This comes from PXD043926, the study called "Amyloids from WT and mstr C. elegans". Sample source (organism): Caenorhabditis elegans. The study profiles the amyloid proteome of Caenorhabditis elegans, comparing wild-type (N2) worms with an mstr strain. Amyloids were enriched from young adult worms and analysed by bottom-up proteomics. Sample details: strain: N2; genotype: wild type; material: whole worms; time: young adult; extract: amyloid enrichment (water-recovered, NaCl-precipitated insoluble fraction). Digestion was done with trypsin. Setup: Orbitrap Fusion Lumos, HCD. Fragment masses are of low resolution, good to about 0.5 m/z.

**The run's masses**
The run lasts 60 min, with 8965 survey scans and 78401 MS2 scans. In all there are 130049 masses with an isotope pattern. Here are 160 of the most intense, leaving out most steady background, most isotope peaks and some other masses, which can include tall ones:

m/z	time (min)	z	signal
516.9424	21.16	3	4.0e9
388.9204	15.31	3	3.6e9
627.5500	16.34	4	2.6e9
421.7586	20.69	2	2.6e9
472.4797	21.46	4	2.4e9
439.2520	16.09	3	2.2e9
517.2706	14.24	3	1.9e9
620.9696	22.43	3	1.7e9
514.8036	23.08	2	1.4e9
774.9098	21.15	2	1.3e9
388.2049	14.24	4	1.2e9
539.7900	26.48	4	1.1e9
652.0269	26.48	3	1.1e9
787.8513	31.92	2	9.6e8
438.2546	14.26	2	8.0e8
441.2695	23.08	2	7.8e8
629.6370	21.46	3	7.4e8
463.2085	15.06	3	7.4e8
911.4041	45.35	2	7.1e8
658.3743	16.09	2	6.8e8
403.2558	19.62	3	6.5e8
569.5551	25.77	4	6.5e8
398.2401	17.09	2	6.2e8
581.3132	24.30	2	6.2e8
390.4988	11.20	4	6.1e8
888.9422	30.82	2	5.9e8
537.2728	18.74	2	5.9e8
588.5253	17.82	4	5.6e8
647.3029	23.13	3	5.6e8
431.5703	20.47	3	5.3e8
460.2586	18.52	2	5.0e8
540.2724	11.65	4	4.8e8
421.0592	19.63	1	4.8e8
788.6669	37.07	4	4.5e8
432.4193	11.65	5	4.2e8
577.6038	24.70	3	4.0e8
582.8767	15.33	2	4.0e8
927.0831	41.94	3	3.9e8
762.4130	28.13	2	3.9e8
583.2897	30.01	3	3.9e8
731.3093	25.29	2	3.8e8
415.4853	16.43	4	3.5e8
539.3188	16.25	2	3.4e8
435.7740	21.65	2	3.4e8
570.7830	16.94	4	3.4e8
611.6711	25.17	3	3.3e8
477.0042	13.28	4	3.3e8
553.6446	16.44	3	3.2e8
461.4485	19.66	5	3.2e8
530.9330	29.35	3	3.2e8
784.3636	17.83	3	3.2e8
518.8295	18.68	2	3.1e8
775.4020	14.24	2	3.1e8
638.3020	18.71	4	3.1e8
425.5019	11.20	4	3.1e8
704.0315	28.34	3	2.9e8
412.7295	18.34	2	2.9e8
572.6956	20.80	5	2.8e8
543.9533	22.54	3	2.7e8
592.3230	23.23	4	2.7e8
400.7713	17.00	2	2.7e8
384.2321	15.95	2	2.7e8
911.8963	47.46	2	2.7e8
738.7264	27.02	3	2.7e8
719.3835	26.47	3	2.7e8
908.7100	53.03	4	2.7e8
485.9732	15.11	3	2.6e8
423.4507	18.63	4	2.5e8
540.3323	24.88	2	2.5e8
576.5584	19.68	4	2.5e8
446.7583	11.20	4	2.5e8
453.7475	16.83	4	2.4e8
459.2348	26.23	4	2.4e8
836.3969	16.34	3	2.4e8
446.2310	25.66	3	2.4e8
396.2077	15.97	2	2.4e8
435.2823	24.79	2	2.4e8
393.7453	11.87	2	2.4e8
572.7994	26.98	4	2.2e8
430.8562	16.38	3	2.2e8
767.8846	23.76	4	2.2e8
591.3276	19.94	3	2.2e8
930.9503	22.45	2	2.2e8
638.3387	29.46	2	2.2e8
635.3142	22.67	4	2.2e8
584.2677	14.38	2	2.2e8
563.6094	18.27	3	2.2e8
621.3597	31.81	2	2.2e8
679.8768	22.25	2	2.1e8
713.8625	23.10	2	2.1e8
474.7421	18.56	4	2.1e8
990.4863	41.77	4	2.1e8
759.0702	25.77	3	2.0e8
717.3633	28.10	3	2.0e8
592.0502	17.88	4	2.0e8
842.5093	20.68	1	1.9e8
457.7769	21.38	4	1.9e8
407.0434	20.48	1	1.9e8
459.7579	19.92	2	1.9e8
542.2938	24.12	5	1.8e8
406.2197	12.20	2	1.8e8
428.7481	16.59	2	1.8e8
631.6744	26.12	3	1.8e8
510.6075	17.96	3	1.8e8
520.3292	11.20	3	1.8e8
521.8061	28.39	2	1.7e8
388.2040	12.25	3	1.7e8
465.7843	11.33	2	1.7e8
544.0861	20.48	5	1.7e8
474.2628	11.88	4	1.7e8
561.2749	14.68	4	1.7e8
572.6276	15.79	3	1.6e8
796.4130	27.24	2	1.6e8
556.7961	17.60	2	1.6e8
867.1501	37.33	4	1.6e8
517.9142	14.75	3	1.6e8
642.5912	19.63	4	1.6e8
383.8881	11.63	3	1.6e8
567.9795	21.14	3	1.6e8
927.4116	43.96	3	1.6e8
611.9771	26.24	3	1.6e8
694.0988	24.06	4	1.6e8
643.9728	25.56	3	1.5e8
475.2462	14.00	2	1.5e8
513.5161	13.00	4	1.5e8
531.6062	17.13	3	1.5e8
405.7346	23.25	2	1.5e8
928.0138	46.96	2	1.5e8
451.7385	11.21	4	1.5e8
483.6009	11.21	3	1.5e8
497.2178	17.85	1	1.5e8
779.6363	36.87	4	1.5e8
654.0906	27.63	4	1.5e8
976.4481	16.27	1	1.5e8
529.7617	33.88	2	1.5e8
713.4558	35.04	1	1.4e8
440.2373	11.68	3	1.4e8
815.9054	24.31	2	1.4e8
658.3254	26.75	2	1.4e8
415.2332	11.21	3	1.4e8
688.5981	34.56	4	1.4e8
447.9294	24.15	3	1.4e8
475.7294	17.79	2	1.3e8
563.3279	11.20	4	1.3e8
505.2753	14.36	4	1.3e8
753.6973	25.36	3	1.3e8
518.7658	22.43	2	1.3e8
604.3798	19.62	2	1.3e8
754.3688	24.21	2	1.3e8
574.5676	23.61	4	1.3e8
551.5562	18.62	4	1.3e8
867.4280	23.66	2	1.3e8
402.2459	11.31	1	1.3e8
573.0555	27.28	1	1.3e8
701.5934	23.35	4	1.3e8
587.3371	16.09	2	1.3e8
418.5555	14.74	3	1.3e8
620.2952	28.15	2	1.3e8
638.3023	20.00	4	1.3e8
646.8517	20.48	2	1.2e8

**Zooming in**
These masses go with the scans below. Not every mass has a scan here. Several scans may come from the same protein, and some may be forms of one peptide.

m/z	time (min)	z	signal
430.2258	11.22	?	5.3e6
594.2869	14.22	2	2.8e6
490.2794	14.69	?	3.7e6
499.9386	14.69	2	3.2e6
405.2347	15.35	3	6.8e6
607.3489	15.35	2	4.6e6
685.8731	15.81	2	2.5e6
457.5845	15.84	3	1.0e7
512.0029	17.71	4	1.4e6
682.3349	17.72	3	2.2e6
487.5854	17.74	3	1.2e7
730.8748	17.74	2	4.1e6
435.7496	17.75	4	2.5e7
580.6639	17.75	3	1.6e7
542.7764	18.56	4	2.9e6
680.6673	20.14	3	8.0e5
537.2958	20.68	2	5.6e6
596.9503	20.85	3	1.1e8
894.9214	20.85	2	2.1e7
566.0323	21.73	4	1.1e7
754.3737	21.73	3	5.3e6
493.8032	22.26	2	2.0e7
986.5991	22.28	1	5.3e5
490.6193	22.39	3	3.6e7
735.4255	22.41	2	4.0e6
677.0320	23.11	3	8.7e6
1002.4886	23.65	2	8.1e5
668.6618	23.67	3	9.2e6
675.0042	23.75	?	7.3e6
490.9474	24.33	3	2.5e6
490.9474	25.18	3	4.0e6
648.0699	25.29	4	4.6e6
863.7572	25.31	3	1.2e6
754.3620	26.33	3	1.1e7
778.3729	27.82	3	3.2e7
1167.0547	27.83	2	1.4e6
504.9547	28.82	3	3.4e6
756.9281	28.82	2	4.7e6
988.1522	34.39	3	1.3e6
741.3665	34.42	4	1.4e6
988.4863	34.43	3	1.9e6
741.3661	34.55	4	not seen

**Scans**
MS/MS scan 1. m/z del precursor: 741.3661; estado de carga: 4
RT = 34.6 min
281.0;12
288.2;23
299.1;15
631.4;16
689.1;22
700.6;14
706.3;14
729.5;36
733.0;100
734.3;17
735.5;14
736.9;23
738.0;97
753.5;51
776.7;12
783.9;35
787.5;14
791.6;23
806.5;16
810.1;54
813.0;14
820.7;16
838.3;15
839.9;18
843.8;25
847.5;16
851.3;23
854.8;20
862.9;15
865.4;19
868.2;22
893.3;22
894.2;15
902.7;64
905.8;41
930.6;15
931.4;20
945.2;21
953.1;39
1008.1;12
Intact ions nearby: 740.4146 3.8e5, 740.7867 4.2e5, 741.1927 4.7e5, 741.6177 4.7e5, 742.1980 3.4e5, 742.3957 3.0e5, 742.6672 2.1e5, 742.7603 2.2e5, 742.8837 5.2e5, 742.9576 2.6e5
Putative IDs:
1. ATLESKLSDITGQLEDMQERNEDLAR, 0.90
From: Myosin-3 (myo-3, P12844)
Identified fragments: 631.4 = y(10)++, 689.1 = y(11)++ +D, 753.5 = y(12)++ +E, 810.1 = y(13)++ +L, 902.7 = y(15)++ +GQ, 953.1 = y(16)++ +T, 729.5 = b(14)++, 851.3 = b(16)++ +ED, 787.5 = b(21)+++

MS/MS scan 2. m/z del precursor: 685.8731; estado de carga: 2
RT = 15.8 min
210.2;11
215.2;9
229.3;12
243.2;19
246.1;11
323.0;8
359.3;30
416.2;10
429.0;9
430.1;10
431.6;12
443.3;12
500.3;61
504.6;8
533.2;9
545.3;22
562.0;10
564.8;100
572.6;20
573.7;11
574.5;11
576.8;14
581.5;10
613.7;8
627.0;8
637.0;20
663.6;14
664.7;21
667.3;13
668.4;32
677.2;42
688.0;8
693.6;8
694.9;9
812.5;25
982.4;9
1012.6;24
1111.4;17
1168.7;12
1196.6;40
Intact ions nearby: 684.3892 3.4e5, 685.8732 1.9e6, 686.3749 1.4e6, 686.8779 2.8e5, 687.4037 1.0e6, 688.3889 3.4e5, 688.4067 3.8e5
Putative IDs:
1. LEEAVQRGEIAR, 0.99
From: Myosin-3 (myo-3, P12844)
Identified fragments: 246.1 = y(2) +AR, 359.3 = y(3) +I, 545.3 = y(5) +GE, 500.3 = y(9)++, 564.8 = y(10)++ +E, 243.2 = b(2) +LE, 443.3 = b(4) +EA, 1012.6 = b(9), 1196.6 = b(11) +IA, 812.5 = y(7)-NH3, 215.2 = a(2), 1168.7 = a(11), 677.2 = p-H2O++

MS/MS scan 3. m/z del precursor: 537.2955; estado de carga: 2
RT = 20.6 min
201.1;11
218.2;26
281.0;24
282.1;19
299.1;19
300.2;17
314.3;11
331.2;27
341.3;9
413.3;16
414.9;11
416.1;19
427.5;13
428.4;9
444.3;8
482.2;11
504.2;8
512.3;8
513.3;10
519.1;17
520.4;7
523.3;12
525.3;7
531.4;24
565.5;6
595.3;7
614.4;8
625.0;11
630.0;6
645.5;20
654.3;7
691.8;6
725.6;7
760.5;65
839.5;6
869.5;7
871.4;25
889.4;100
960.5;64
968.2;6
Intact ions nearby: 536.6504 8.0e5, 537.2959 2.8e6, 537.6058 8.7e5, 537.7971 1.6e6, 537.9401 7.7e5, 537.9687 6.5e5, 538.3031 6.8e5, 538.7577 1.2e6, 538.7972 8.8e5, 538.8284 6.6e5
Putative IDs:
1. LAEN[Deamidated]NSIIAK, 0.90
2. LAENN[Deamidated]SIIAK, 0.10
From: Myosin-3 (myo-3, P12844)
Identified fragments, assuming the first: 218.2 = y(2) +AK, 331.2 = y(3) +I, 444.3 = y(4) +I, 531.4 = y(5) +S, 645.5 = y(6) +N, 760.5 = y(7) +N[Deamidated], 889.4 = y(8) +E, 960.5 = y(9) +A, 201.1 = y(2)-NH3, 513.3 = y(5)-H2O, 871.4 = y(8)-H2O, 525.3 = b(5)-H2O, 839.5 = b(8)-NH3, 314.3 = b(3) or y(3)-NH3

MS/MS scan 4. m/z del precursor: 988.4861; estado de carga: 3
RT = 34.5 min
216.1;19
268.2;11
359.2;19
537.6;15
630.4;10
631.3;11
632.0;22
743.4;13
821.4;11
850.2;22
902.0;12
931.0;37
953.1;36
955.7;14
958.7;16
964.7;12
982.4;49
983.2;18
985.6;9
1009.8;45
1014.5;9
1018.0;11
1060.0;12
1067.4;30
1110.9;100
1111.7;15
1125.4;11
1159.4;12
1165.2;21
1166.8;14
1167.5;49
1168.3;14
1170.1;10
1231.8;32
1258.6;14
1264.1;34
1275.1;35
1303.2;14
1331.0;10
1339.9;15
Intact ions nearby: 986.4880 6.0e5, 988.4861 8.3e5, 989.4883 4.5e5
Putative IDs:
1. ATLESKLSDITGQLEDMQERN[Deamidated]EDLAR, 0.45
2. ATLESKLSDITGQLEDMQERNEDLAR at M+1, 0.20
3. ATLESKLSDITGQ[Deamidated]LEDMQERNEDLAR, 0.15
4. ATLESKLSDITGQLEDMQ[Deamidated]ERNEDLAR, 0.10
From: Myosin-3 (myo-3, P12844)
Identified fragments, assuming the first: 359.2 = y(3) +LAR, 632.0 = y(10)++, 953.1 = y(16)++, 1009.8 = y(17)++ +I, 1067.4 = y(18)++ +D, 1110.9 = y(19)++ +S, 1167.5 = y(20)++ +L, 1231.8 = y(21)++ +K, 1275.1 = y(22)++ +S, 1339.9 = y(23)++ +E, 630.4 = b(6), 743.4 = b(7) +L, 1303.2 = b(23)++, 985.6 = y(8)-H2O, 268.2 = b(3)-H2O, 1159.4 = b(11) or y(20)-NH3++, 982.4 = p-H2O+++

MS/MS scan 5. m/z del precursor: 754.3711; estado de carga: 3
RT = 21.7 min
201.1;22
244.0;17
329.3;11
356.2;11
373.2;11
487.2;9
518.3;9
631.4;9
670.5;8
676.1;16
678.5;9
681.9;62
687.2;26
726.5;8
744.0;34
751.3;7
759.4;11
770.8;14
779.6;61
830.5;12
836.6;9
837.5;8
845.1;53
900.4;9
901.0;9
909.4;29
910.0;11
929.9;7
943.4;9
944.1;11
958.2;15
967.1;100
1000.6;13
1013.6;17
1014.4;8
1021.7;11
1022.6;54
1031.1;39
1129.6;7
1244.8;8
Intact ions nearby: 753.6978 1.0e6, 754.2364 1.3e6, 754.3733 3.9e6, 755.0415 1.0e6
Putative IDs:
1. SLQDEMANQDEAVAKLNKEK, 0.99
From: Myosin-3 (myo-3, P12844)
Identified fragments: 518.3 = y(4), 631.4 = y(5) +L, 759.4 = y(6) +K, 830.5 = y(7) +A, 1000.6 = y(9) +AV, 1129.6 = y(10) +E, 1244.8 = y(11) +D, 744.0 = y(13)++ +NQ, 779.6 = y(14)++ +A, 845.1 = y(15)++ +M, 909.4 = y(16)++ +E, 967.1 = y(17)++ +D, 1031.1 = y(18)++ +Q, 201.1 = b(2) +SL, 929.9 = b(17)++, 687.2 = b(6)-NH3 or y(12)++, 770.8 = y(14)-NH3++ or y(14)-H2O++

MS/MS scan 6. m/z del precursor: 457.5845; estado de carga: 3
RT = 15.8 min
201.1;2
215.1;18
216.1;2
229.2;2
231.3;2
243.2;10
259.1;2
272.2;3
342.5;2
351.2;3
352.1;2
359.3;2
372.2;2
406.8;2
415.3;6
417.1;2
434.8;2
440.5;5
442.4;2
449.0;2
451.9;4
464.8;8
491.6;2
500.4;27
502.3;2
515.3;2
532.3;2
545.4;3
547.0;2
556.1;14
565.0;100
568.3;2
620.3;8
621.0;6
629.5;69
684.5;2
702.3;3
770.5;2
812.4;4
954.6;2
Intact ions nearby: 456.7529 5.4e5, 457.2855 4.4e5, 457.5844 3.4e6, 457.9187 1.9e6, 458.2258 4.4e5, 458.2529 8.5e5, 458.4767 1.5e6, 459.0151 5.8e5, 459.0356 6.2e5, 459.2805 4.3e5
The same neutral mass as scan 2, at another charge and at about the same time. The peaks in common include that scan's b(2), y(3), y(5), y(9)++ and y(10)++.
Putative IDs:
1. LEEAVQRGEIAR, 0.99
From: Myosin-3 (myo-3, P12844)
Identified fragments: 359.3 = y(3) +IAR, 545.4 = y(5) +GE, 351.2 = y(6)++ +R, 464.8 = y(8)++ +VQ, 500.4 = y(9)++ +A, 565.0 = y(10)++ +E, 629.5 = y(11)++ +E, 243.2 = b(2) +LE, 442.4 = b(8)++, 812.4 = y(7)-NH3, 556.1 = y(10)-H2O++, 620.3 = y(11)-H2O++, 215.1 = a(2), 451.9 = p-H2O+++

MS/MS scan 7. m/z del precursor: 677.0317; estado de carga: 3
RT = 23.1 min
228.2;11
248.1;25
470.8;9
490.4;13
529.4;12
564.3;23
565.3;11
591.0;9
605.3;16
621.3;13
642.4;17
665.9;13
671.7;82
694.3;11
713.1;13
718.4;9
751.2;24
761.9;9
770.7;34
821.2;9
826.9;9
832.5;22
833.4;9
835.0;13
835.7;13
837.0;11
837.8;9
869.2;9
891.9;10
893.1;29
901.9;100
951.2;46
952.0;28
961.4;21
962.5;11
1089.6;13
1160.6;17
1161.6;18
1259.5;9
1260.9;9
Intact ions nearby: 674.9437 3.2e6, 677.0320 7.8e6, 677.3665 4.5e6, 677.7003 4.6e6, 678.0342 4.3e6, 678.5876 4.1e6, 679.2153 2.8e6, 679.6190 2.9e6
Putative IDs:
1. KVEGDLKVAQENIDEITK, 0.99
From: Myosin-3 (myo-3, P12844)
Identified fragments: 248.1 = y(2) +TK, 490.4 = y(4) +EI, 605.3 = y(5) +D, 718.4 = y(6) +I, 832.5 = y(7) +N, 961.4 = y(8) +E, 1089.6 = y(9) +Q, 1160.6 = y(10) +A, 1259.5 = y(11) +V, 694.3 = y(12)++ +K, 751.2 = y(13)++ +L, 837.0 = y(15)++ +GD, 901.9 = y(16)++ +E, 951.2 = y(17)++ +V, 228.2 = b(2) +KV, 529.4 = b(5) +EGD, 642.4 = b(6) +L, 470.8 = b(9)++ +KVA, 713.1 = b(13)++, 835.0 = b(15)++ +DE, 891.9 = b(16)++ +I, 770.7 = b(14)++ or b(7), 833.4 = y(7) M+1, 962.5 = y(8) M+1

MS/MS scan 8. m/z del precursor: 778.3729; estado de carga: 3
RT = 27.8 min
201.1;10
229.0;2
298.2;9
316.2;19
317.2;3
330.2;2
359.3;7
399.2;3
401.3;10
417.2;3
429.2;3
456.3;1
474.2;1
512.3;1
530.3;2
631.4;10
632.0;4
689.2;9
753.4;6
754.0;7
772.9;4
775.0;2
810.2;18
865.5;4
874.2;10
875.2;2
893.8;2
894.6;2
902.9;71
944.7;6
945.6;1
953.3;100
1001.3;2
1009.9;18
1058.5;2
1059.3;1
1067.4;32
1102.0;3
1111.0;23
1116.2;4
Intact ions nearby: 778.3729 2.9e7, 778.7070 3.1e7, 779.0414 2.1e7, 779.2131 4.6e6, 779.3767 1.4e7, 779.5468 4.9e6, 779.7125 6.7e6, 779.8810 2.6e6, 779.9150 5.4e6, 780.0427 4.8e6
Compared with scan 1, this peptide measures about 629.34 Da lighter. Shared peaks include scan 1's y(10)++, y(11)++, y(12)++, y(13)++, y(15)++ and y(16)++.
Putative IDs:
1. LSDITGQLEDMQERNEDLAR, 0.99
From: Myosin-3 (myo-3, P12844)
Identified fragments: 359.3 = y(3) +LAR, 631.4 = y(10)++, 689.2 = y(11)++ +D, 753.4 = y(12)++ +E, 810.2 = y(13)++ +L, 874.2 = y(14)++ +Q, 902.9 = y(15)++ +G, 953.3 = y(16)++ +T, 1009.9 = y(17)++ +I, 1067.4 = y(18)++ +D, 1111.0 = y(19)++ +S, 201.1 = b(2) +LS, 316.2 = b(3) +D, 429.2 = b(4) +I, 530.3 = b(5) +T, 298.2 = b(3)-H2O, 401.3 = a(4)

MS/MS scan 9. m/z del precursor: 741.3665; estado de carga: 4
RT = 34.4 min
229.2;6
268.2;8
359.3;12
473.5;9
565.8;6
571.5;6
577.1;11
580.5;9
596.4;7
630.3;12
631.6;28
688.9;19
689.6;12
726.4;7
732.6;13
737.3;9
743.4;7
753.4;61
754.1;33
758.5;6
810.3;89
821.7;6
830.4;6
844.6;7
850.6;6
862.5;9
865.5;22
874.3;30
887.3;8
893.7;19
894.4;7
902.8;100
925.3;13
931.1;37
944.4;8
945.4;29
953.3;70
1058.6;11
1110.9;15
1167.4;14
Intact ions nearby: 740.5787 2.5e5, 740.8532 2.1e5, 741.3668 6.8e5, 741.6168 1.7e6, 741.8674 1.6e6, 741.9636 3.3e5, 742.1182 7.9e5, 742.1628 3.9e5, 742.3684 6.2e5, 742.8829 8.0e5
Same precursor as scan 1 and at about the same time. Shared peaks include that scan's y(10)++, y(11)++, y(12)++, y(13)++, y(15)++ and y(16)++.
Putative IDs:
1. ATLESKLSDITGQLEDMQERNEDLAR, 0.99
From: Myosin-3 (myo-3, P12844)
Identified fragments: 359.3 = y(3) +LAR, 565.8 = y(9)++, 631.6 = y(10)++ +M, 688.9 = y(11)++ +D, 753.4 = y(12)++ +E, 810.3 = y(13)++ +L, 874.3 = y(14)++ +Q, 902.8 = y(15)++ +G, 953.3 = y(16)++ +T, 1110.9 = y(19)++ +SDI, 1167.4 = y(20)++ +L, 931.1 = y(24)+++, 630.3 = b(6), 743.4 = b(7) +L, 830.4 = b(8) +S, 945.4 = b(9) +D, 473.5 = b(9)++, 1058.6 = b(10) +I, 580.5 = b(11)++ +T, 229.2 = y(2)-NH3, 268.2 = b(3)-H2O, 726.4 = b(7)-NH3

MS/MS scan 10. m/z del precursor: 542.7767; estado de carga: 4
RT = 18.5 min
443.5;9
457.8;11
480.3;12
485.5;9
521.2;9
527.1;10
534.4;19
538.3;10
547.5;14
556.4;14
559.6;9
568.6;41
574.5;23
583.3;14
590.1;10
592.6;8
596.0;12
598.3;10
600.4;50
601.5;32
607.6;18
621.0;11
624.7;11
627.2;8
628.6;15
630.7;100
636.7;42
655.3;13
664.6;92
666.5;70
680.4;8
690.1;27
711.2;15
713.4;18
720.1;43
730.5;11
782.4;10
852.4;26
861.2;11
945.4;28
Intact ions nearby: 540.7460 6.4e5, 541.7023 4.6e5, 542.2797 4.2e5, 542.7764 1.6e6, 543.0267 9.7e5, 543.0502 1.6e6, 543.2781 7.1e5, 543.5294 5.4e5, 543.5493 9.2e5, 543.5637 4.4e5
Putative IDs:
1. KLNEDLQSEEDKVNHLEK, 0.90
From: Myosin-3 (myo-3, P12844)
Identified fragments: 556.4 = y(9)++, 621.0 = y(10)++ +E, 664.6 = y(11)++ +S, 443.5 = y(11)+++, 485.5 = b(4), 600.4 = b(5) +D, 713.4 = b(6) +L, 583.3 = b(5)-NH3

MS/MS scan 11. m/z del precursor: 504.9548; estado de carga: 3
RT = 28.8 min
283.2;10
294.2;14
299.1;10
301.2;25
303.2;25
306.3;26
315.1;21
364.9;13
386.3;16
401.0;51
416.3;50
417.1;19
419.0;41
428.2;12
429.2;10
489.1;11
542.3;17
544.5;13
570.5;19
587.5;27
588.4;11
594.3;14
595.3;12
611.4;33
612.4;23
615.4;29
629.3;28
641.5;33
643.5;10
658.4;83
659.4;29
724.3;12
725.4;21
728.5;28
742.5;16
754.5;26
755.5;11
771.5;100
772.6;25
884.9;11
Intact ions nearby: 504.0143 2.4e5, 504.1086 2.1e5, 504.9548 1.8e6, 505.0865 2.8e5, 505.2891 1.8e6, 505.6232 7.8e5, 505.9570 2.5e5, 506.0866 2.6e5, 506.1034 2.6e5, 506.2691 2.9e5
Putative IDs:
1. LAENNSIIAK[Carbamyl]LQR, 0.90
From: Myosin-3 (myo-3, P12844)
Identified fragments: 303.2 = y(2) +QR, 416.3 = y(3) +L, 587.5 = y(4) +K[Carbamyl], 294.2 = y(4)++, 658.4 = y(5) +A, 771.5 = y(6) +I, 386.3 = y(6)++, 401.0 = y(10)+++, 542.3 = b(5), 629.3 = b(6) +S, 315.1 = b(6)++, 742.5 = b(7) +I, 754.5 = y(6)-NH3, 611.4 = b(6)-H2O, 306.3 = b(6)-H2O++, 428.2 = b(4) or b(8)++, 417.1 = y(3) M+1, 588.4 = y(4) M+1, 659.4 = y(5) M+1, 755.5 = y(6)-NH3 M+1, 772.6 = y(6) M+1

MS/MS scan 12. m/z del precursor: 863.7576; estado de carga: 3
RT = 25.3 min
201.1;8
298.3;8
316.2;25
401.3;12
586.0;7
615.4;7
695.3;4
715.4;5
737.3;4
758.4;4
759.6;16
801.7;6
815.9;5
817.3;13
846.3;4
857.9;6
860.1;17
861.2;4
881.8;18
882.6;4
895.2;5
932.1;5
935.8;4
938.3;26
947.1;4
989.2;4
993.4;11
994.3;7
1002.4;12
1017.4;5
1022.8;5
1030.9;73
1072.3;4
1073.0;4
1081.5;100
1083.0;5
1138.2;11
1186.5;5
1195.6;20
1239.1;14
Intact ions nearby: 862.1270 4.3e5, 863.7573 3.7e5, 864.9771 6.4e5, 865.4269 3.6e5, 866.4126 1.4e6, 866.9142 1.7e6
Against scan 8, this peptide measures about 256.15 Da heavier. Shared peaks include scan 8's b(2) and b(3). Moved by the same mass, divided by the ion's charge: that scan's y(3) to 615.4 (y(5) here), y(10)++ to 759.6 (y(12)++ here), y(11)++ to 817.3 (y(13)++ here), y(12)++ to 881.8 (y(14)++ here), y(13)++ to 938.3 (y(15)++ here).
Putative IDs:
1. LSDITGQLEDMQERNEDLARQK, 0.99
From: Myosin-3 (myo-3, P12844)
Identified fragments: 615.4 = y(5), 759.6 = y(12)++, 817.3 = y(13)++ +D, 881.8 = y(14)++ +E, 938.3 = y(15)++ +L, 1002.4 = y(16)++ +Q, 1030.9 = y(17)++ +G, 1081.5 = y(18)++ +T, 1195.6 = y(20)++ +DI, 1239.1 = y(21)++ +S, 201.1 = b(2) +LS, 316.2 = b(3) +D, 715.4 = b(7), 298.3 = b(3)-H2O, 401.3 = a(4), 993.4 = y(16)-H2O++ or y(16)-NH3++

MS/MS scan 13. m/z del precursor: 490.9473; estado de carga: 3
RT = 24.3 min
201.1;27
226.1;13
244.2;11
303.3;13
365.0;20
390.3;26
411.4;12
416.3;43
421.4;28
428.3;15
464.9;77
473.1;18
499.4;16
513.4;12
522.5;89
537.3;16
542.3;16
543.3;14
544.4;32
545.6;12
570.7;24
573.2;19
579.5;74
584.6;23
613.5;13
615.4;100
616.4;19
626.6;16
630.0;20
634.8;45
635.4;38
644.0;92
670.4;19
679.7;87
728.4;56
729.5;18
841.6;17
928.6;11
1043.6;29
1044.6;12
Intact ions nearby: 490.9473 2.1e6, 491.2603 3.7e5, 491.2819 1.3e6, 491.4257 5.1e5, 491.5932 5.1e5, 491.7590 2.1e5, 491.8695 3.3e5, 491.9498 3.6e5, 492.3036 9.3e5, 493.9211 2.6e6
Relative to scan 3, the neutral mass is about 397.24 Da heavier. Moved by the same mass: scan 3's y(2) to 615.4 (y(5) here), y(3) to 728.4 (y(6) here), y(4) to 841.6 (y(7) here), y(5) to 928.6 (y(8) here).
Putative IDs:
1. LAENN[Deamidated]SIIAKLQR, 0.95
From: Myosin-3 (myo-3, P12844)
Identified fragments: 303.3 = y(2) +QR, 416.3 = y(3) +L, 544.4 = y(4) +K, 615.4 = y(5) +A, 728.4 = y(6) +I, 365.0 = y(6)++, 841.6 = y(7) +I, 421.4 = y(7)++, 928.6 = y(8) +S, 464.9 = y(8)++, 1043.6 = y(9) +N[Deamidated], 522.5 = y(9)++, 579.5 = y(10)++ +N, 644.0 = y(11)++ +E, 679.7 = y(12)++ +A, 428.3 = b(4), 513.4 = y(9)-H2O++, 670.4 = y(12)-H2O++, 545.6 = y(4) M+1, 616.4 = y(5) M+1, 729.5 = y(6) M+1, 1044.6 = y(9) M+1

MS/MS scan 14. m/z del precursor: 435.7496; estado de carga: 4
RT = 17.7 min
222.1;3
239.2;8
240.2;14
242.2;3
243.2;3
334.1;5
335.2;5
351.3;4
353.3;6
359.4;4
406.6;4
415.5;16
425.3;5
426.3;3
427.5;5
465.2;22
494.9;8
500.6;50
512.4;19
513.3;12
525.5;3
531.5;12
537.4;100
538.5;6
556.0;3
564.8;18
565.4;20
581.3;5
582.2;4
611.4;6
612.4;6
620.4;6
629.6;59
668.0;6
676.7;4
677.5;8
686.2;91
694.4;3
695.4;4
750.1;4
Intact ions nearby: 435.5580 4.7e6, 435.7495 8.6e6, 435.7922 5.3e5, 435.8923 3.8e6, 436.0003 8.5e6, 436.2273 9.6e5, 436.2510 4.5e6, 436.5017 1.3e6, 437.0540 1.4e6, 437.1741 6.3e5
Relative to scan 6, the neutral mass is about 369.24 Da heavier. Shared peaks include that scan's y(3), y(10)++ and y(11)++. Shifted by that mass: scan 6's b(2) to 612.4 (b(5) here).
Putative IDs:
1. IQKLEEAVQRGEIAR, 0.99
From: Myosin-3 (myo-3, P12844)
Identified fragments: 359.4 = y(3) +IAR, 415.5 = y(7)++, 564.8 = y(10)++ +EAV, 629.6 = y(11)++ +E, 686.2 = y(12)++ +L, 750.1 = y(13)++ +K, 242.2 = b(2) +IQ, 612.4 = b(5) +KLE, 353.3 = b(3)-NH3, 465.2 = y(8)++ or b(4)-H2O, 500.6 = y(9)++ or y(13)+++

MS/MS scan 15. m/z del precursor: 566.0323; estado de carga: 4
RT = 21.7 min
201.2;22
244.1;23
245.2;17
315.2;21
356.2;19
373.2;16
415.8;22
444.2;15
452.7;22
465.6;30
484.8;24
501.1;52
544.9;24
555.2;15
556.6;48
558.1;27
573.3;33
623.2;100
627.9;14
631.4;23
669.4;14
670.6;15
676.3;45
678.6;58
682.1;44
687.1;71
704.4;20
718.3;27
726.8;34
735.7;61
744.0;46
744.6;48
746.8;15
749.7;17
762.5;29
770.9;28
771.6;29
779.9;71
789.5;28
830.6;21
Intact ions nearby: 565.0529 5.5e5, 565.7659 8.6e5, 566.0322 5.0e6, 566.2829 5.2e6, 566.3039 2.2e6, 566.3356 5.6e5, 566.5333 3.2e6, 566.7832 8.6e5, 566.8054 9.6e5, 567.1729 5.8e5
The same neutral mass as scan 5, in a different charge state and at about the same time. Recurring here: scan 5's b(2), y(7), y(13)++ and y(14)++.
Putative IDs:
1. SLQDEMANQDEAVAKLNKEK, 0.99
From: Myosin-3 (myo-3, P12844)
Identified fragments: 830.6 = y(7), 465.6 = y(8)++ +V, 501.1 = y(9)++ +A, 623.2 = y(11)++ +DE, 687.1 = y(12)++ +Q, 744.0 = y(13)++ +N, 779.9 = y(14)++ +A, 201.2 = b(2) +SL, 444.2 = b(4) +QD, 573.3 = b(5) +E, 704.4 = b(6) +M, 555.2 = b(5)-H2O, 415.8 = y(11)+++ or y(7)++, 631.4 = y(5) or b(11)++

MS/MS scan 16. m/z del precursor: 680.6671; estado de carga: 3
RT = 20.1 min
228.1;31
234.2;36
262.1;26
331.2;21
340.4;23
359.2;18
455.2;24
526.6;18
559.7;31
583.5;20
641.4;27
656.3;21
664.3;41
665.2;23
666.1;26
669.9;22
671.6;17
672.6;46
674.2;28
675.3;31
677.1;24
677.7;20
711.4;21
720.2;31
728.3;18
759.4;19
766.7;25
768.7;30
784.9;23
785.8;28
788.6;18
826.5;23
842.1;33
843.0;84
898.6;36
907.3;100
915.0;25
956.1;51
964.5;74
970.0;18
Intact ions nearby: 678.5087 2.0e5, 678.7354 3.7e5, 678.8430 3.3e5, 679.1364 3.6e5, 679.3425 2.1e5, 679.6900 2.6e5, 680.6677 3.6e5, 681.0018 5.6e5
Putative IDs:
1. LNEDLQSEEDKVNHLEK, 0.90
From: Myosin-3 (myo-3, P12844)
Identified fragments: 664.3 = y(11)++, 728.3 = y(12)++ +Q, 784.9 = y(13)++ +L, 907.3 = y(15)++ +ED, 228.1 = b(2) +LN, 826.5 = b(14)++, 455.2 = b(4)-NH3

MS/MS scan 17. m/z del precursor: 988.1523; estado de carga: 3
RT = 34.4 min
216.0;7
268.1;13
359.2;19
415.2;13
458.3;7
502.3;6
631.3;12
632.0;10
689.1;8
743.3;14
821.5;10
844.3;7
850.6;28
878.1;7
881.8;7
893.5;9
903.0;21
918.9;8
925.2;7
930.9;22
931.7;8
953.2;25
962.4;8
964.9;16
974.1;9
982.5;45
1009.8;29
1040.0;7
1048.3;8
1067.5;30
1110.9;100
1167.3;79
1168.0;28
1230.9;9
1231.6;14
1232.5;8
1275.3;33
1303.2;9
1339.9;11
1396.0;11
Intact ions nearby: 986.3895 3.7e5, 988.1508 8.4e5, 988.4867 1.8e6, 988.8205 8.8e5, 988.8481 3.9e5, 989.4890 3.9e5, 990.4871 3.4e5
Same neutral mass as scan 1, at another charge and at about the same time. The peaks in common include scan 1's y(10)++, y(11)++ and y(16)++.
Putative IDs:
1. ATLESKLSDITGQLEDMQERNEDLAR, 0.90
From: Myosin-3 (myo-3, P12844)
Identified fragments: 359.2 = y(3) +LAR, 631.3 = y(10)++, 689.1 = y(11)++ +D, 953.2 = y(16)++, 1009.8 = y(17)++ +I, 1067.5 = y(18)++ +D, 1110.9 = y(19)++ +S, 1167.3 = y(20)++ +L, 1230.9 = y(21)++ +K, 821.5 = y(21)+++, 1396.0 = y(24)++ +LES, 930.9 = y(24)+++, 415.2 = b(4), 502.3 = b(5) +S, 743.3 = b(7) +KL, 268.1 = b(3)-H2O, 893.5 = y(15)-H2O++ or y(23)+++, 982.5 = p-H2O+++

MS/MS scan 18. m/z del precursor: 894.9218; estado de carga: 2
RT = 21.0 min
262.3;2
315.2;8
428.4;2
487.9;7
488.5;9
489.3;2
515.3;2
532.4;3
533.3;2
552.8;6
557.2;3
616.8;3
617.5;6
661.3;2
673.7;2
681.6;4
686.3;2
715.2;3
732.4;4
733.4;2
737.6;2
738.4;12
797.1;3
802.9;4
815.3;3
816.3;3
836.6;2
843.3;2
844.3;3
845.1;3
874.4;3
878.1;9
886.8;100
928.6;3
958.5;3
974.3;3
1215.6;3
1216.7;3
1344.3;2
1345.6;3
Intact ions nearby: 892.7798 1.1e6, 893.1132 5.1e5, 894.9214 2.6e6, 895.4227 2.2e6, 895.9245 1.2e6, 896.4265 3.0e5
Putative IDs:
1. NAELEEELEAERNSR, 0.99
From: Myosin-3 (myo-3, P12844)
Identified fragments: 262.3 = y(2) +SR, 532.4 = y(4) +RN, 661.3 = y(5) +E, 732.4 = y(6) +A, 487.9 = y(8)++ +LE, 616.8 = y(10)++ +EE, 681.6 = y(11)++ +E, 315.2 = b(3) +NAE, 557.2 = b(5) +LE, 686.3 = b(6) +E, 815.3 = b(7) +E, 928.6 = b(8) +L, 515.3 = y(4)-NH3, 843.3 = y(7)-H2O, 844.3 = y(7)-NH3, 1215.6 = y(10)-NH3, 886.8 = p-NH3++, 733.4 = y(6) M+1, 1216.7 = y(10)-NH3 M+1

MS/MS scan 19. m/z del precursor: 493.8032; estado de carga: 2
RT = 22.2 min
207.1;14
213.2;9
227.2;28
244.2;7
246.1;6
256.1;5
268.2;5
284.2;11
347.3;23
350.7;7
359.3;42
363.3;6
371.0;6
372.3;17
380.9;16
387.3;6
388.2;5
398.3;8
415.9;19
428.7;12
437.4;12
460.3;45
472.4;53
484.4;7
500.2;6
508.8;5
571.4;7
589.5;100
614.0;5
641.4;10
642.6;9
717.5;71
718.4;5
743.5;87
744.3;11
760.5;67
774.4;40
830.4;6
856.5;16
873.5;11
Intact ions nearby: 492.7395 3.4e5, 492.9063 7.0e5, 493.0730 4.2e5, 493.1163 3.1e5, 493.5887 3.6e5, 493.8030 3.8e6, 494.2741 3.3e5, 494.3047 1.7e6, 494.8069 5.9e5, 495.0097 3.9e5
Putative IDs:
1. LIK[Carbamyl]ELTAR, 0.90
From: Myosin-3 (myo-3, P12844)
Identified fragments: 246.1 = y(2) +AR, 347.3 = y(3) +T, 460.3 = y(4) +L, 589.5 = y(5) +E, 760.5 = y(6) +K[Carbamyl], 380.9 = y(6)++, 873.5 = y(7) +I, 437.4 = y(7)++, 227.2 = b(2) +LI, 398.3 = b(3) +K[Carbamyl], 571.4 = y(5)-H2O, 743.5 = y(6)-NH3, 856.5 = y(7)-NH3, 744.3 = y(6)-NH3 M+1

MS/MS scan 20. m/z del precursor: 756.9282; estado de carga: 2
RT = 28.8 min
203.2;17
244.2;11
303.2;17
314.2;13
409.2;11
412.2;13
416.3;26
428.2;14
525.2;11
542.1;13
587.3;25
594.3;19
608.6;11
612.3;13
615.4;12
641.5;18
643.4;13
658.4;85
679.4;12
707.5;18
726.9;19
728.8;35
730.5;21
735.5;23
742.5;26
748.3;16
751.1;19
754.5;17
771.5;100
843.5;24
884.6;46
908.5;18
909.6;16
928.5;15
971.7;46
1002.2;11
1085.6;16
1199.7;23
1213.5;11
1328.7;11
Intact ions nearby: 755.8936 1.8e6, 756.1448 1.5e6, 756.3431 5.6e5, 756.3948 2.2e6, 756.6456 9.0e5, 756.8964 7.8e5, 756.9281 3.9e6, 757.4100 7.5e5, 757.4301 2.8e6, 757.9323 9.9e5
The same neutral mass as scan 11, in a different charge state and at about the same time. The peaks in common include scan 11's b(5), b(7), y(2), y(3), y(4), y(5) and y(6).
Putative IDs:
1. LAENNSIIAK[Carbamyl]LQR, 0.90
From: Myosin-3 (myo-3, P12844)
Identified fragments: 303.2 = y(2) +QR, 416.3 = y(3) +L, 587.3 = y(4) +K[Carbamyl], 658.4 = y(5) +A, 771.5 = y(6) +I, 884.6 = y(7) +I, 971.7 = y(8) +S, 1085.6 = y(9) +N, 1199.7 = y(10) +N, 1328.7 = y(11) +E, 314.2 = b(3) +LAE, 428.2 = b(4) +N, 542.1 = b(5) +N, 742.5 = b(7) +SI, 641.5 = y(5)-NH3, 754.5 = y(6)-NH3, 525.2 = b(5)-NH3, 612.3 = b(6)-NH3, 908.5 = b(9)-H2O

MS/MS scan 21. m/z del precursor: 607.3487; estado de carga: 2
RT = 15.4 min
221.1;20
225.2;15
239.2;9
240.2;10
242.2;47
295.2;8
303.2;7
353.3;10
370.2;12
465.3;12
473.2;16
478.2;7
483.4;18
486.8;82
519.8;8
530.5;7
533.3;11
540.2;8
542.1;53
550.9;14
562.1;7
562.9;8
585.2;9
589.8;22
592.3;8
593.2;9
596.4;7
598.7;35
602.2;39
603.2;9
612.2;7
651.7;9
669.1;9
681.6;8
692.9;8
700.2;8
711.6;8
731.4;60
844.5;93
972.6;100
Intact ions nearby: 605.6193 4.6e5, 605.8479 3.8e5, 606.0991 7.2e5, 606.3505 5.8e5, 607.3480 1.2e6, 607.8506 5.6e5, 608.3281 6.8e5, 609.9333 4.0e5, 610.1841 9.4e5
Putative IDs:
1. IQKLEEAVQR, 0.99
From: Myosin-3 (myo-3, P12844)
Identified fragments: 303.2 = y(2) +QR, 473.2 = y(4) +AV, 602.2 = y(5) +E, 731.4 = y(6) +E, 844.5 = y(7) +L, 972.6 = y(8) +K, 486.8 = y(8)++, 550.9 = y(9)++ +Q, 242.2 = b(2) +IQ, 370.2 = b(3) +K, 483.4 = b(4) +L, 585.2 = y(5)-NH3, 225.2 = b(2)-NH3, 353.3 = b(3)-NH3, 465.3 = b(4)-H2O, 598.7 = p-H2O++, 603.2 = y(5) M+1

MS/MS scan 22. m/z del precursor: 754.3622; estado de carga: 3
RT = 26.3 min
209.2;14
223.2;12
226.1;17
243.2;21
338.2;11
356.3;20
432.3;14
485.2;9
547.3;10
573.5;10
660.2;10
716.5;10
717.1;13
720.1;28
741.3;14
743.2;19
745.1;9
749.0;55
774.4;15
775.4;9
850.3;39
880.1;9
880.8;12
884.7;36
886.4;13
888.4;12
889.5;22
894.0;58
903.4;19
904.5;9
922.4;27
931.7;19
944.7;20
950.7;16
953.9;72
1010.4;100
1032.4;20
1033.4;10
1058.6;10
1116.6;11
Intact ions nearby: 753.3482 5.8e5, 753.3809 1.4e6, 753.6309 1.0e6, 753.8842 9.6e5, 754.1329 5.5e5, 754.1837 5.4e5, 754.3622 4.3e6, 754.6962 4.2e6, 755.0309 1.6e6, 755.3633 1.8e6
Putative IDs:
1. NKLEQQMDELEENIDREK, 0.99
From: Myosin-3 (myo-3, P12844)
Identified fragments: 432.3 = y(3) +REK, 547.3 = y(4) +D, 660.2 = y(5) +I, 774.4 = y(6) +N, 903.4 = y(7) +E, 1032.4 = y(8) +E, 573.5 = y(9)++ +L, 953.9 = y(15)++, 1010.4 = y(16)++ +L, 716.5 = y(17)+++ +K, 356.3 = b(3) +NKL, 485.2 = b(4) +E, 741.3 = b(6) +QQ, 1116.6 = b(9) +MDE, 886.4 = y(7)-NH3, 880.1 = y(14)-H2O++, 226.1 = b(2)-NH3, 338.2 = b(3)-H2O, 243.2 = b(4)++ or b(2), 775.4 = y(6) M+1, 904.5 = y(7) M+1, 1033.4 = y(8) M+1

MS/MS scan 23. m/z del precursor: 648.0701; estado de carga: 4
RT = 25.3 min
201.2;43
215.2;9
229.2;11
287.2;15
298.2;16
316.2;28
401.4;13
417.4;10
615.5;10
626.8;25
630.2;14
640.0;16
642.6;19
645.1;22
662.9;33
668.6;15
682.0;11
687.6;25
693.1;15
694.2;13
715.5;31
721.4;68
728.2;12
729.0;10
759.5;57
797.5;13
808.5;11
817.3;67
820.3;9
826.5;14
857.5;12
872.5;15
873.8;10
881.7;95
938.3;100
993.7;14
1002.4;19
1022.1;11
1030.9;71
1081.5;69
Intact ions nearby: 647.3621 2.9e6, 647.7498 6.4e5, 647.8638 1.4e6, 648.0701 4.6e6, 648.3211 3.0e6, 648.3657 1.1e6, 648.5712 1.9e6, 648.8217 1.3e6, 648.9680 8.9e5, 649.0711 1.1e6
The same neutral mass as scan 12, in a different charge state and at about the same time. The peaks in common include that scan's y(5), y(12)++, y(13)++, y(14)++, y(15)++, y(16)++, y(17)++ and y(18)++.
Putative IDs:
1. LSDITGQLEDMQERNEDLARQK, 0.99
From: Myosin-3 (myo-3, P12844)
Identified fragments: 615.5 = y(5), 759.5 = y(12)++, 817.3 = y(13)++ +D, 881.7 = y(14)++ +E, 938.3 = y(15)++ +L, 1002.4 = y(16)++ +Q, 668.6 = y(16)+++, 1030.9 = y(17)++ +G, 1081.5 = y(18)++ +T, 721.4 = y(18)+++, 201.2 = b(2) +LS, 316.2 = b(3) +D, 715.5 = b(7), 872.5 = y(14)-H2O++, 298.2 = b(3)-H2O

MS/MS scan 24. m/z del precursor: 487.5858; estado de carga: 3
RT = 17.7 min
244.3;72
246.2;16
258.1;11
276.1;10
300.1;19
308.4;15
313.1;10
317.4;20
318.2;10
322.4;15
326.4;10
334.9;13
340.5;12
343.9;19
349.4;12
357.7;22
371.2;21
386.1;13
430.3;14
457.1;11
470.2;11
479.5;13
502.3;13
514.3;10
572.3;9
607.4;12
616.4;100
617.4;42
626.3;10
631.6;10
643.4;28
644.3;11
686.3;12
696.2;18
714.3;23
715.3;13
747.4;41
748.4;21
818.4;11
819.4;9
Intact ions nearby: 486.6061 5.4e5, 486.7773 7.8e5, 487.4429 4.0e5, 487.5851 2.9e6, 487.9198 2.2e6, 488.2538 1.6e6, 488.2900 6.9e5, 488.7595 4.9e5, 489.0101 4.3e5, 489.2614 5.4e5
Putative IDs:
1. AGKEQEAMGELAVK, 0.99
From: Myosin-3 (myo-3, P12844)
Identified fragments: 246.2 = y(2) +VK, 317.4 = y(3) +A, 430.3 = y(4) +L, 616.4 = y(6) +GE, 747.4 = y(7) +M, 514.3 = b(5), 643.4 = b(6) +E, 322.4 = b(6)++, 714.3 = b(7) +A, 357.7 = b(7)++, 626.3 = b(6)-NH3, 617.4 = y(6) M+1, 644.3 = b(6) M+1, 715.3 = b(7) M+1, 748.4 = y(7) M+1

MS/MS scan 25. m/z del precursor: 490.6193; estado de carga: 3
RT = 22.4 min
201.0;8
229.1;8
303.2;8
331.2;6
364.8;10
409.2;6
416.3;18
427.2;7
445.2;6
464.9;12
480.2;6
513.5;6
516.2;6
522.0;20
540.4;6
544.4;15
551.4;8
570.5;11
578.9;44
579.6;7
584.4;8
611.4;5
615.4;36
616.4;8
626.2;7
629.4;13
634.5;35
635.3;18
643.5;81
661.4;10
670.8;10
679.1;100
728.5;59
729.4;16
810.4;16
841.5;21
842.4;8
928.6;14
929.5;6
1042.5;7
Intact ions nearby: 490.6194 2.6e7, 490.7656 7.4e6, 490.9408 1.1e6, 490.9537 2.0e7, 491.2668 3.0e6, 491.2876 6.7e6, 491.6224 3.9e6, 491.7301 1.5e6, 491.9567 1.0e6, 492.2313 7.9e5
Compared with scan 13, the neutral mass is about 0.98 Da lighter. The peaks in common include that scan's y(5), y(6), y(6)++, y(7), y(8), y(8)++, y(9)++ and y(11)++.
Putative IDs:
1. LAENNSIIAKLQR, 0.99
From: Myosin-3 (myo-3, P12844)
Identified fragments: 303.2 = y(2) +QR, 416.3 = y(3) +L, 544.4 = y(4) +K, 615.4 = y(5) +A, 728.5 = y(6) +I, 364.8 = y(6)++, 841.5 = y(7) +I, 928.6 = y(8) +S, 464.9 = y(8)++, 1042.5 = y(9) +N, 522.0 = y(9)++, 578.9 = y(10)++ +N, 643.5 = y(11)++ +E, 679.1 = y(12)++ +A, 629.4 = b(6), 584.4 = b(11)++, 634.5 = y(11)-H2O++, 616.4 = y(5) M+1, 729.4 = y(6) M+1, 842.4 = y(7) M+1, 929.5 = y(8) M+1

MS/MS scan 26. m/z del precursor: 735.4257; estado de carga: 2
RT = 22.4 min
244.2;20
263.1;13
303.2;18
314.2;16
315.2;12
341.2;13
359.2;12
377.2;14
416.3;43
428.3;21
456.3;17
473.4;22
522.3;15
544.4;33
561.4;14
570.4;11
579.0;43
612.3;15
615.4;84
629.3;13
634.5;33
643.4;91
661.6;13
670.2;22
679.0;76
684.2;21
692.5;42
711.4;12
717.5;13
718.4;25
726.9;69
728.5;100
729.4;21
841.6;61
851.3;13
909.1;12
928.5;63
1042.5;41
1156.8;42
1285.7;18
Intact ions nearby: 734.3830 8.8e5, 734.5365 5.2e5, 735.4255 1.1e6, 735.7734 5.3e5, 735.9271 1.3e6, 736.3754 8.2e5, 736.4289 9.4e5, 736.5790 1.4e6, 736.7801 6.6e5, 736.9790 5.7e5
Same neutral mass as scan 25, in a different charge state and at about the same time. Shared peaks include scan 25's y(6), y(7), y(8), y(9), y(9)++, y(10)++, y(11)++ and y(12)++.
Putative IDs:
1. LAENNSIIAKLQR, 0.99
From: Myosin-3 (myo-3, P12844)
Identified fragments: 303.2 = y(2) +QR, 416.3 = y(3) +L, 544.4 = y(4) +K, 615.4 = y(5) +A, 728.5 = y(6) +I, 841.6 = y(7) +I, 928.5 = y(8) +S, 1042.5 = y(9) +N, 522.3 = y(9)++, 1156.8 = y(10) +N, 579.0 = y(10)++, 1285.7 = y(11) +E, 643.4 = y(11)++, 679.0 = y(12)++ +A, 314.2 = b(3) +LAE, 428.3 = b(4) +N, 629.3 = b(6) +NS, 711.4 = y(6)-NH3, 634.5 = y(11)-H2O++, 612.3 = b(6)-NH3, 726.9 = p-H2O++, 729.4 = y(6) M+1

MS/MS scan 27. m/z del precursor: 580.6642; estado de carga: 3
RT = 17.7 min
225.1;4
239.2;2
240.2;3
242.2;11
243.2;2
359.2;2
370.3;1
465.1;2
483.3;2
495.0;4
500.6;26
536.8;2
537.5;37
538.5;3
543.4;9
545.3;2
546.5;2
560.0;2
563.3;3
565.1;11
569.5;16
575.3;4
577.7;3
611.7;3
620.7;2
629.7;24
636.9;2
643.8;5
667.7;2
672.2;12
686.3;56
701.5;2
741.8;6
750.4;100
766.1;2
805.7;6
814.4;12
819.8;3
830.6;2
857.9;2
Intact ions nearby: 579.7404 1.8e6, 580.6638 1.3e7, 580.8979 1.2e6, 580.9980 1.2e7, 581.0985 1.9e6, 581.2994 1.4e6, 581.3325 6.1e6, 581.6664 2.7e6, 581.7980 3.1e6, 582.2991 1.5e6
The same neutral mass as scan 14, in a different charge state and at about the same time. Shared peaks include scan 14's b(2), y(10)++, y(11)++, y(12)++ and y(13)++.
Putative IDs:
1. IQKLEEAVQRGEIAR, 0.99
From: Myosin-3 (myo-3, P12844)
Identified fragments: 565.1 = y(10)++, 629.7 = y(11)++ +E, 686.3 = y(12)++ +L, 750.4 = y(13)++ +K, 814.4 = y(14)++ +Q, 543.4 = y(14)+++, 242.2 = b(2) +IQ, 483.3 = b(4) +KL, 225.1 = b(2)-NH3, 500.6 = y(9)++ or y(13)+++

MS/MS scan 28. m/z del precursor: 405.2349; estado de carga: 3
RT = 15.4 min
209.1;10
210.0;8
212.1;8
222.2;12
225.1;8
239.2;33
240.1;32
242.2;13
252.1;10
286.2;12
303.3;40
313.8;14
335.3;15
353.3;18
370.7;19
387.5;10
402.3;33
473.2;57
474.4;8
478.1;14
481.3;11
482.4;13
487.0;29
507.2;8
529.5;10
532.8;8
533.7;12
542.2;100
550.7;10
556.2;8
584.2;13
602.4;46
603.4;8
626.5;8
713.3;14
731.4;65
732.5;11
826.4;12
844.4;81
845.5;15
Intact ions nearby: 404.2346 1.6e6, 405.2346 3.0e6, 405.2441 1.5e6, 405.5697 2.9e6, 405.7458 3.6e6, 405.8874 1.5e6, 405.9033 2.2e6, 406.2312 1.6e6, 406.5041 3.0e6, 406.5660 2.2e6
The same neutral mass as scan 21, in a different charge state and at about the same time. The peaks in common include scan 21's b(2), y(2), y(4), y(5), y(6), y(7), y(8)++ and y(9)++.
Putative IDs:
1. IQKLEEAVQR, 0.99
From: Myosin-3 (myo-3, P12844)
Identified fragments: 303.3 = y(2) +QR, 402.3 = y(3) +V, 473.2 = y(4) +A, 602.4 = y(5) +E, 731.4 = y(6) +E, 844.4 = y(7) +L, 487.0 = y(8)++ +K, 550.7 = y(9)++ +Q, 242.2 = b(2) +IQ, 286.2 = y(2)-NH3, 353.3 = b(3)-NH3, 474.4 = y(4) M+1, 603.4 = y(5) M+1, 732.5 = y(6) M+1, 845.5 = y(7) M+1

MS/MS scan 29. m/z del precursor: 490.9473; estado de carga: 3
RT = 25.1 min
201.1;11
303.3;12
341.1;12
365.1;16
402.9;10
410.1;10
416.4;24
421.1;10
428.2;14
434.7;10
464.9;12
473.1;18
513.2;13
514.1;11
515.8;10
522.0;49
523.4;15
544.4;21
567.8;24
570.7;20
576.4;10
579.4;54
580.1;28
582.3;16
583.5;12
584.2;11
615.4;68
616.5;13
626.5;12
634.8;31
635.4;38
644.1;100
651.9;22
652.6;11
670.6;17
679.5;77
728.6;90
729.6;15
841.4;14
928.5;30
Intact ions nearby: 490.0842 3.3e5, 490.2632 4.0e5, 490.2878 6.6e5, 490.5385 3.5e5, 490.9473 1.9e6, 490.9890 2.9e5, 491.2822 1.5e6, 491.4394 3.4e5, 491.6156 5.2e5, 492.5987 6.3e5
The same precursor as scan 13. Recurring here: that scan's y(6), y(6)++, y(7), y(8), y(9)++, y(10)++, y(11)++ and y(12)++.
Putative IDs:
1. LAENN[Deamidated]SIIAKLQR, 0.75
2. LAEN[Deamidated]NSIIAKLQR, 0.25
From: Myosin-3 (myo-3, P12844)
Identified fragments, assuming the first: 303.3 = y(2) +QR, 416.4 = y(3) +L, 544.4 = y(4) +K, 615.4 = y(5) +A, 728.6 = y(6) +I, 365.1 = y(6)++, 841.4 = y(7) +I, 928.5 = y(8) +S, 522.0 = y(9)++ +N[Deamidated], 579.4 = y(10)++ +N, 644.1 = y(11)++ +E, 679.5 = y(12)++ +A, 428.2 = b(4), 616.5 = y(5) M+1, 729.6 = y(6) M+1

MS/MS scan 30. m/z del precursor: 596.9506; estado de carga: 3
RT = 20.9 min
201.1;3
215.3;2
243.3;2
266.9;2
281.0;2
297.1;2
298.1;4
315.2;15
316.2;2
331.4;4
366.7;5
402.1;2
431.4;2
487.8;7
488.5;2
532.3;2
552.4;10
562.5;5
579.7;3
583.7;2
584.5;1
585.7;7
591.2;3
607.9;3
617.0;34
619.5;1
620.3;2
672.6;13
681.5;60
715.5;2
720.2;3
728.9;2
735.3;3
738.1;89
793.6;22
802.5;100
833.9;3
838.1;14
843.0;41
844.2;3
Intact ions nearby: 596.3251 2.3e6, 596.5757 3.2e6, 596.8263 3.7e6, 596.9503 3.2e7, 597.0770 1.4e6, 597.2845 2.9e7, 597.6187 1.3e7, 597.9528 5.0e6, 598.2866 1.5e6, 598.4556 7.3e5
The same neutral mass as scan 18, in a different charge state and at about the same time. Recurring here: that scan's b(3), y(4), y(8)++, y(10)++ and y(11)++.
Putative IDs:
1. NAELEEELEAERNSR, 0.99
From: Myosin-3 (myo-3, P12844)
Identified fragments: 532.3 = y(4), 331.4 = y(5)++ +E, 366.7 = y(6)++ +A, 487.8 = y(8)++ +LE, 552.4 = y(9)++ +E, 617.0 = y(10)++ +E, 681.5 = y(11)++ +E, 738.1 = y(12)++ +L, 802.5 = y(13)++ +E, 838.1 = y(14)++ +A, 315.2 = b(3) +NAE, 607.9 = y(10)-H2O++, 672.6 = y(11)-H2O++, 793.6 = y(13)-H2O++, 298.1 = b(3)-NH3, 591.2 = p-H2O+++

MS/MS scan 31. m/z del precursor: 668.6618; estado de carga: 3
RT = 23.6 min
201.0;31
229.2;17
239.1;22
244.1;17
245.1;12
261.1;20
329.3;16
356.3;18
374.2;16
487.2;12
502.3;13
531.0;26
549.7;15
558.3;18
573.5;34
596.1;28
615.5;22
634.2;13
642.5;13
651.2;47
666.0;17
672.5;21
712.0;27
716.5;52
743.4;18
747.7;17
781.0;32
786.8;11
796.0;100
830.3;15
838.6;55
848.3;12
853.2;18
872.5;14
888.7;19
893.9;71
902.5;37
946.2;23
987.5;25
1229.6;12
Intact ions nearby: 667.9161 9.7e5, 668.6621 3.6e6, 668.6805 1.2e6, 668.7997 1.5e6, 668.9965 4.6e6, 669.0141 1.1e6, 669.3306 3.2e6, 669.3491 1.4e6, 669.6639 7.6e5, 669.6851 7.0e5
Against scan 5, this peptide measures about 257.13 Da lighter. Shared peaks include that scan's b(2). Moved by the same mass: that scan's y(4) to 261.1 (y(2) here), y(5) to 374.2 (y(3) here), y(6) to 502.3 (y(4) here), y(7) to 573.5 (y(5) here), y(9) to 743.4 (y(7) here).
Putative IDs:
1. SLQDEMANQDEAVAKLNK, 0.99
From: Myosin-3 (myo-3, P12844)
Identified fragments: 261.1 = y(2) +NK, 374.2 = y(3) +L, 502.3 = y(4) +K, 573.5 = y(5) +A, 672.5 = y(6) +V, 743.4 = y(7) +A, 987.5 = y(9) +DE, 558.3 = y(10)++ +Q, 1229.6 = y(11) +N, 615.5 = y(11)++, 651.2 = y(12)++ +A, 781.0 = y(14)++ +EM, 838.6 = y(15)++ +D, 902.5 = y(16)++ +Q, 201.0 = b(2) +SL, 329.3 = b(3) +Q, 244.1 = y(2)-NH3, 356.3 = y(3)-H2O, 716.5 = y(13)++ or b(13)++, 872.5 = y(8) or b(16)++

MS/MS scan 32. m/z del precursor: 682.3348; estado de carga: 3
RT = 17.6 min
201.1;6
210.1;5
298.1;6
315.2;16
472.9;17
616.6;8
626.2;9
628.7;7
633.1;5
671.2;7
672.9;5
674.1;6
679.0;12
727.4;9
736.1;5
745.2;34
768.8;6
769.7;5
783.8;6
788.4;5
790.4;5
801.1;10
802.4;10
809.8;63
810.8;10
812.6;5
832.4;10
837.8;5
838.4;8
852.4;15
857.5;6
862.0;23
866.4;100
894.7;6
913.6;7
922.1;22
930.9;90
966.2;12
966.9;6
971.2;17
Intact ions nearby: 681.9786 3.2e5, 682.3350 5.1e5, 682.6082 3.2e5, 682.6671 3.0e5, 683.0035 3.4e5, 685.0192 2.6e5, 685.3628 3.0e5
Relative to scan 30, this peptide measures about 256.15 Da heavier. Recurring here: scan 30's b(3). Shifted by that mass, divided by the ion's charge: scan 30's y(4) to 788.4 (y(6) here), y(10)++ to 745.2 (y(12)++ here), y(11)++ to 809.8 (y(13)++ here), y(12)++ to 866.4 (y(14)++ here), y(13)++ to 930.9 (y(15)++ here).
Putative IDs:
1. NAELEEELEAERNSRQK, 0.90
From: Myosin-3 (myo-3, P12844)
Identified fragments: 788.4 = y(6), 745.2 = y(12)++, 809.8 = y(13)++ +E, 866.4 = y(14)++ +L, 930.9 = y(15)++ +E, 966.2 = y(16)++ +A, 315.2 = b(3) +NAE, 298.1 = b(3)-NH3

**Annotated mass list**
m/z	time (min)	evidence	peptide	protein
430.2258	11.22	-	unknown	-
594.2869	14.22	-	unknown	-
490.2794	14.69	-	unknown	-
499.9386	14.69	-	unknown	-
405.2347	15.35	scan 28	IQKLEEAVQR	myo-3
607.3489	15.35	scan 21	IQKLEEAVQR	myo-3
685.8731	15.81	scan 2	LEEAVQRGEIAR	myo-3
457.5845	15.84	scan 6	LEEAVQRGEIAR	myo-3
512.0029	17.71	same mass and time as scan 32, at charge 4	NAELEEELEAERNSRQK	myo-3
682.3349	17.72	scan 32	NAELEEELEAERNSRQK	myo-3
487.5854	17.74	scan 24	AGKEQEAMGELAVK	myo-3
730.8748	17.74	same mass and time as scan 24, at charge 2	AGKEQEAMGELAVK	myo-3
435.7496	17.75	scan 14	IQKLEEAVQRGEIAR	myo-3
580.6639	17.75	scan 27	IQKLEEAVQRGEIAR	myo-3
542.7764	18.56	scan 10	KLNEDLQSEEDKVNHLEK	myo-3
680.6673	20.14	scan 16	LNEDLQSEEDKVNHLEK	myo-3
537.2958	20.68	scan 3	LAEN[Deamidated]NSIIAK (site uncertain)	myo-3
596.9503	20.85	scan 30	NAELEEELEAERNSR	myo-3
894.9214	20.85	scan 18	NAELEEELEAERNSR	myo-3
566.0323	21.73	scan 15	SLQDEMANQDEAVAKLNKEK	myo-3
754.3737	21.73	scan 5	SLQDEMANQDEAVAKLNKEK	myo-3
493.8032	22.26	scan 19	LIK[Carbamyl]ELTAR	myo-3
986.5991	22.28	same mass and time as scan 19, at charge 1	LIK[Carbamyl]ELTAR	myo-3
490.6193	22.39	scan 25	LAENNSIIAKLQR	myo-3
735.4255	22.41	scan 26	LAENNSIIAKLQR	myo-3
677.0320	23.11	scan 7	KVEGDLKVAQENIDEITK	myo-3
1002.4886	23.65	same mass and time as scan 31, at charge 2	SLQDEMANQDEAVAKLNK	myo-3
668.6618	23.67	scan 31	SLQDEMANQDEAVAKLNK	myo-3
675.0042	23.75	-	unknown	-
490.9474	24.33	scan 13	LAENN[Deamidated]SIIAKLQR	myo-3
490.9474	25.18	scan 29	LAENN[Deamidated]SIIAKLQR (site uncertain)	myo-3
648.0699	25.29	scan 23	LSDITGQLEDMQERNEDLARQK	myo-3
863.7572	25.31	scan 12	LSDITGQLEDMQERNEDLARQK	myo-3
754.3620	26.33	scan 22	NKLEQQMDELEENIDREK	myo-3
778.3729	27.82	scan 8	LSDITGQLEDMQERNEDLAR	myo-3
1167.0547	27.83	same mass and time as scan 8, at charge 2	LSDITGQLEDMQERNEDLAR	myo-3
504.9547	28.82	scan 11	LAENNSIIAK[Carbamyl]LQR	myo-3
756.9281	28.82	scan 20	LAENNSIIAK[Carbamyl]LQR	myo-3
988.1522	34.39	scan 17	ATLESKLSDITGQLEDMQERNEDLAR	myo-3
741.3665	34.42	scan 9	ATLESKLSDITGQLEDMQERNEDLAR	myo-3
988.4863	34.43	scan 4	ATLESKLSDITGQLEDMQERN[Deamidated]EDLAR (uncertain)	myo-3
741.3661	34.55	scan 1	ATLESKLSDITGQLEDMQERNEDLAR	myo-3

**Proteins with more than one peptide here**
- Scans 1, 2, 3, 4, 5, 6, 7, 8, 9, 10, 11, 12, 13, 14, 15, 16, 17, 18, 19, 20, 21, 22, 23, 24, 25, 26, 27, 28, 29, 30, 31 and 32: 18 peptides of Myosin-3 (myo-3, P12844). These scans cover residues 855-883, 926-953, 990-1009, 1018-1035, 1038-1055, 1067-1084 and 1107-1144 of its 1969 residues.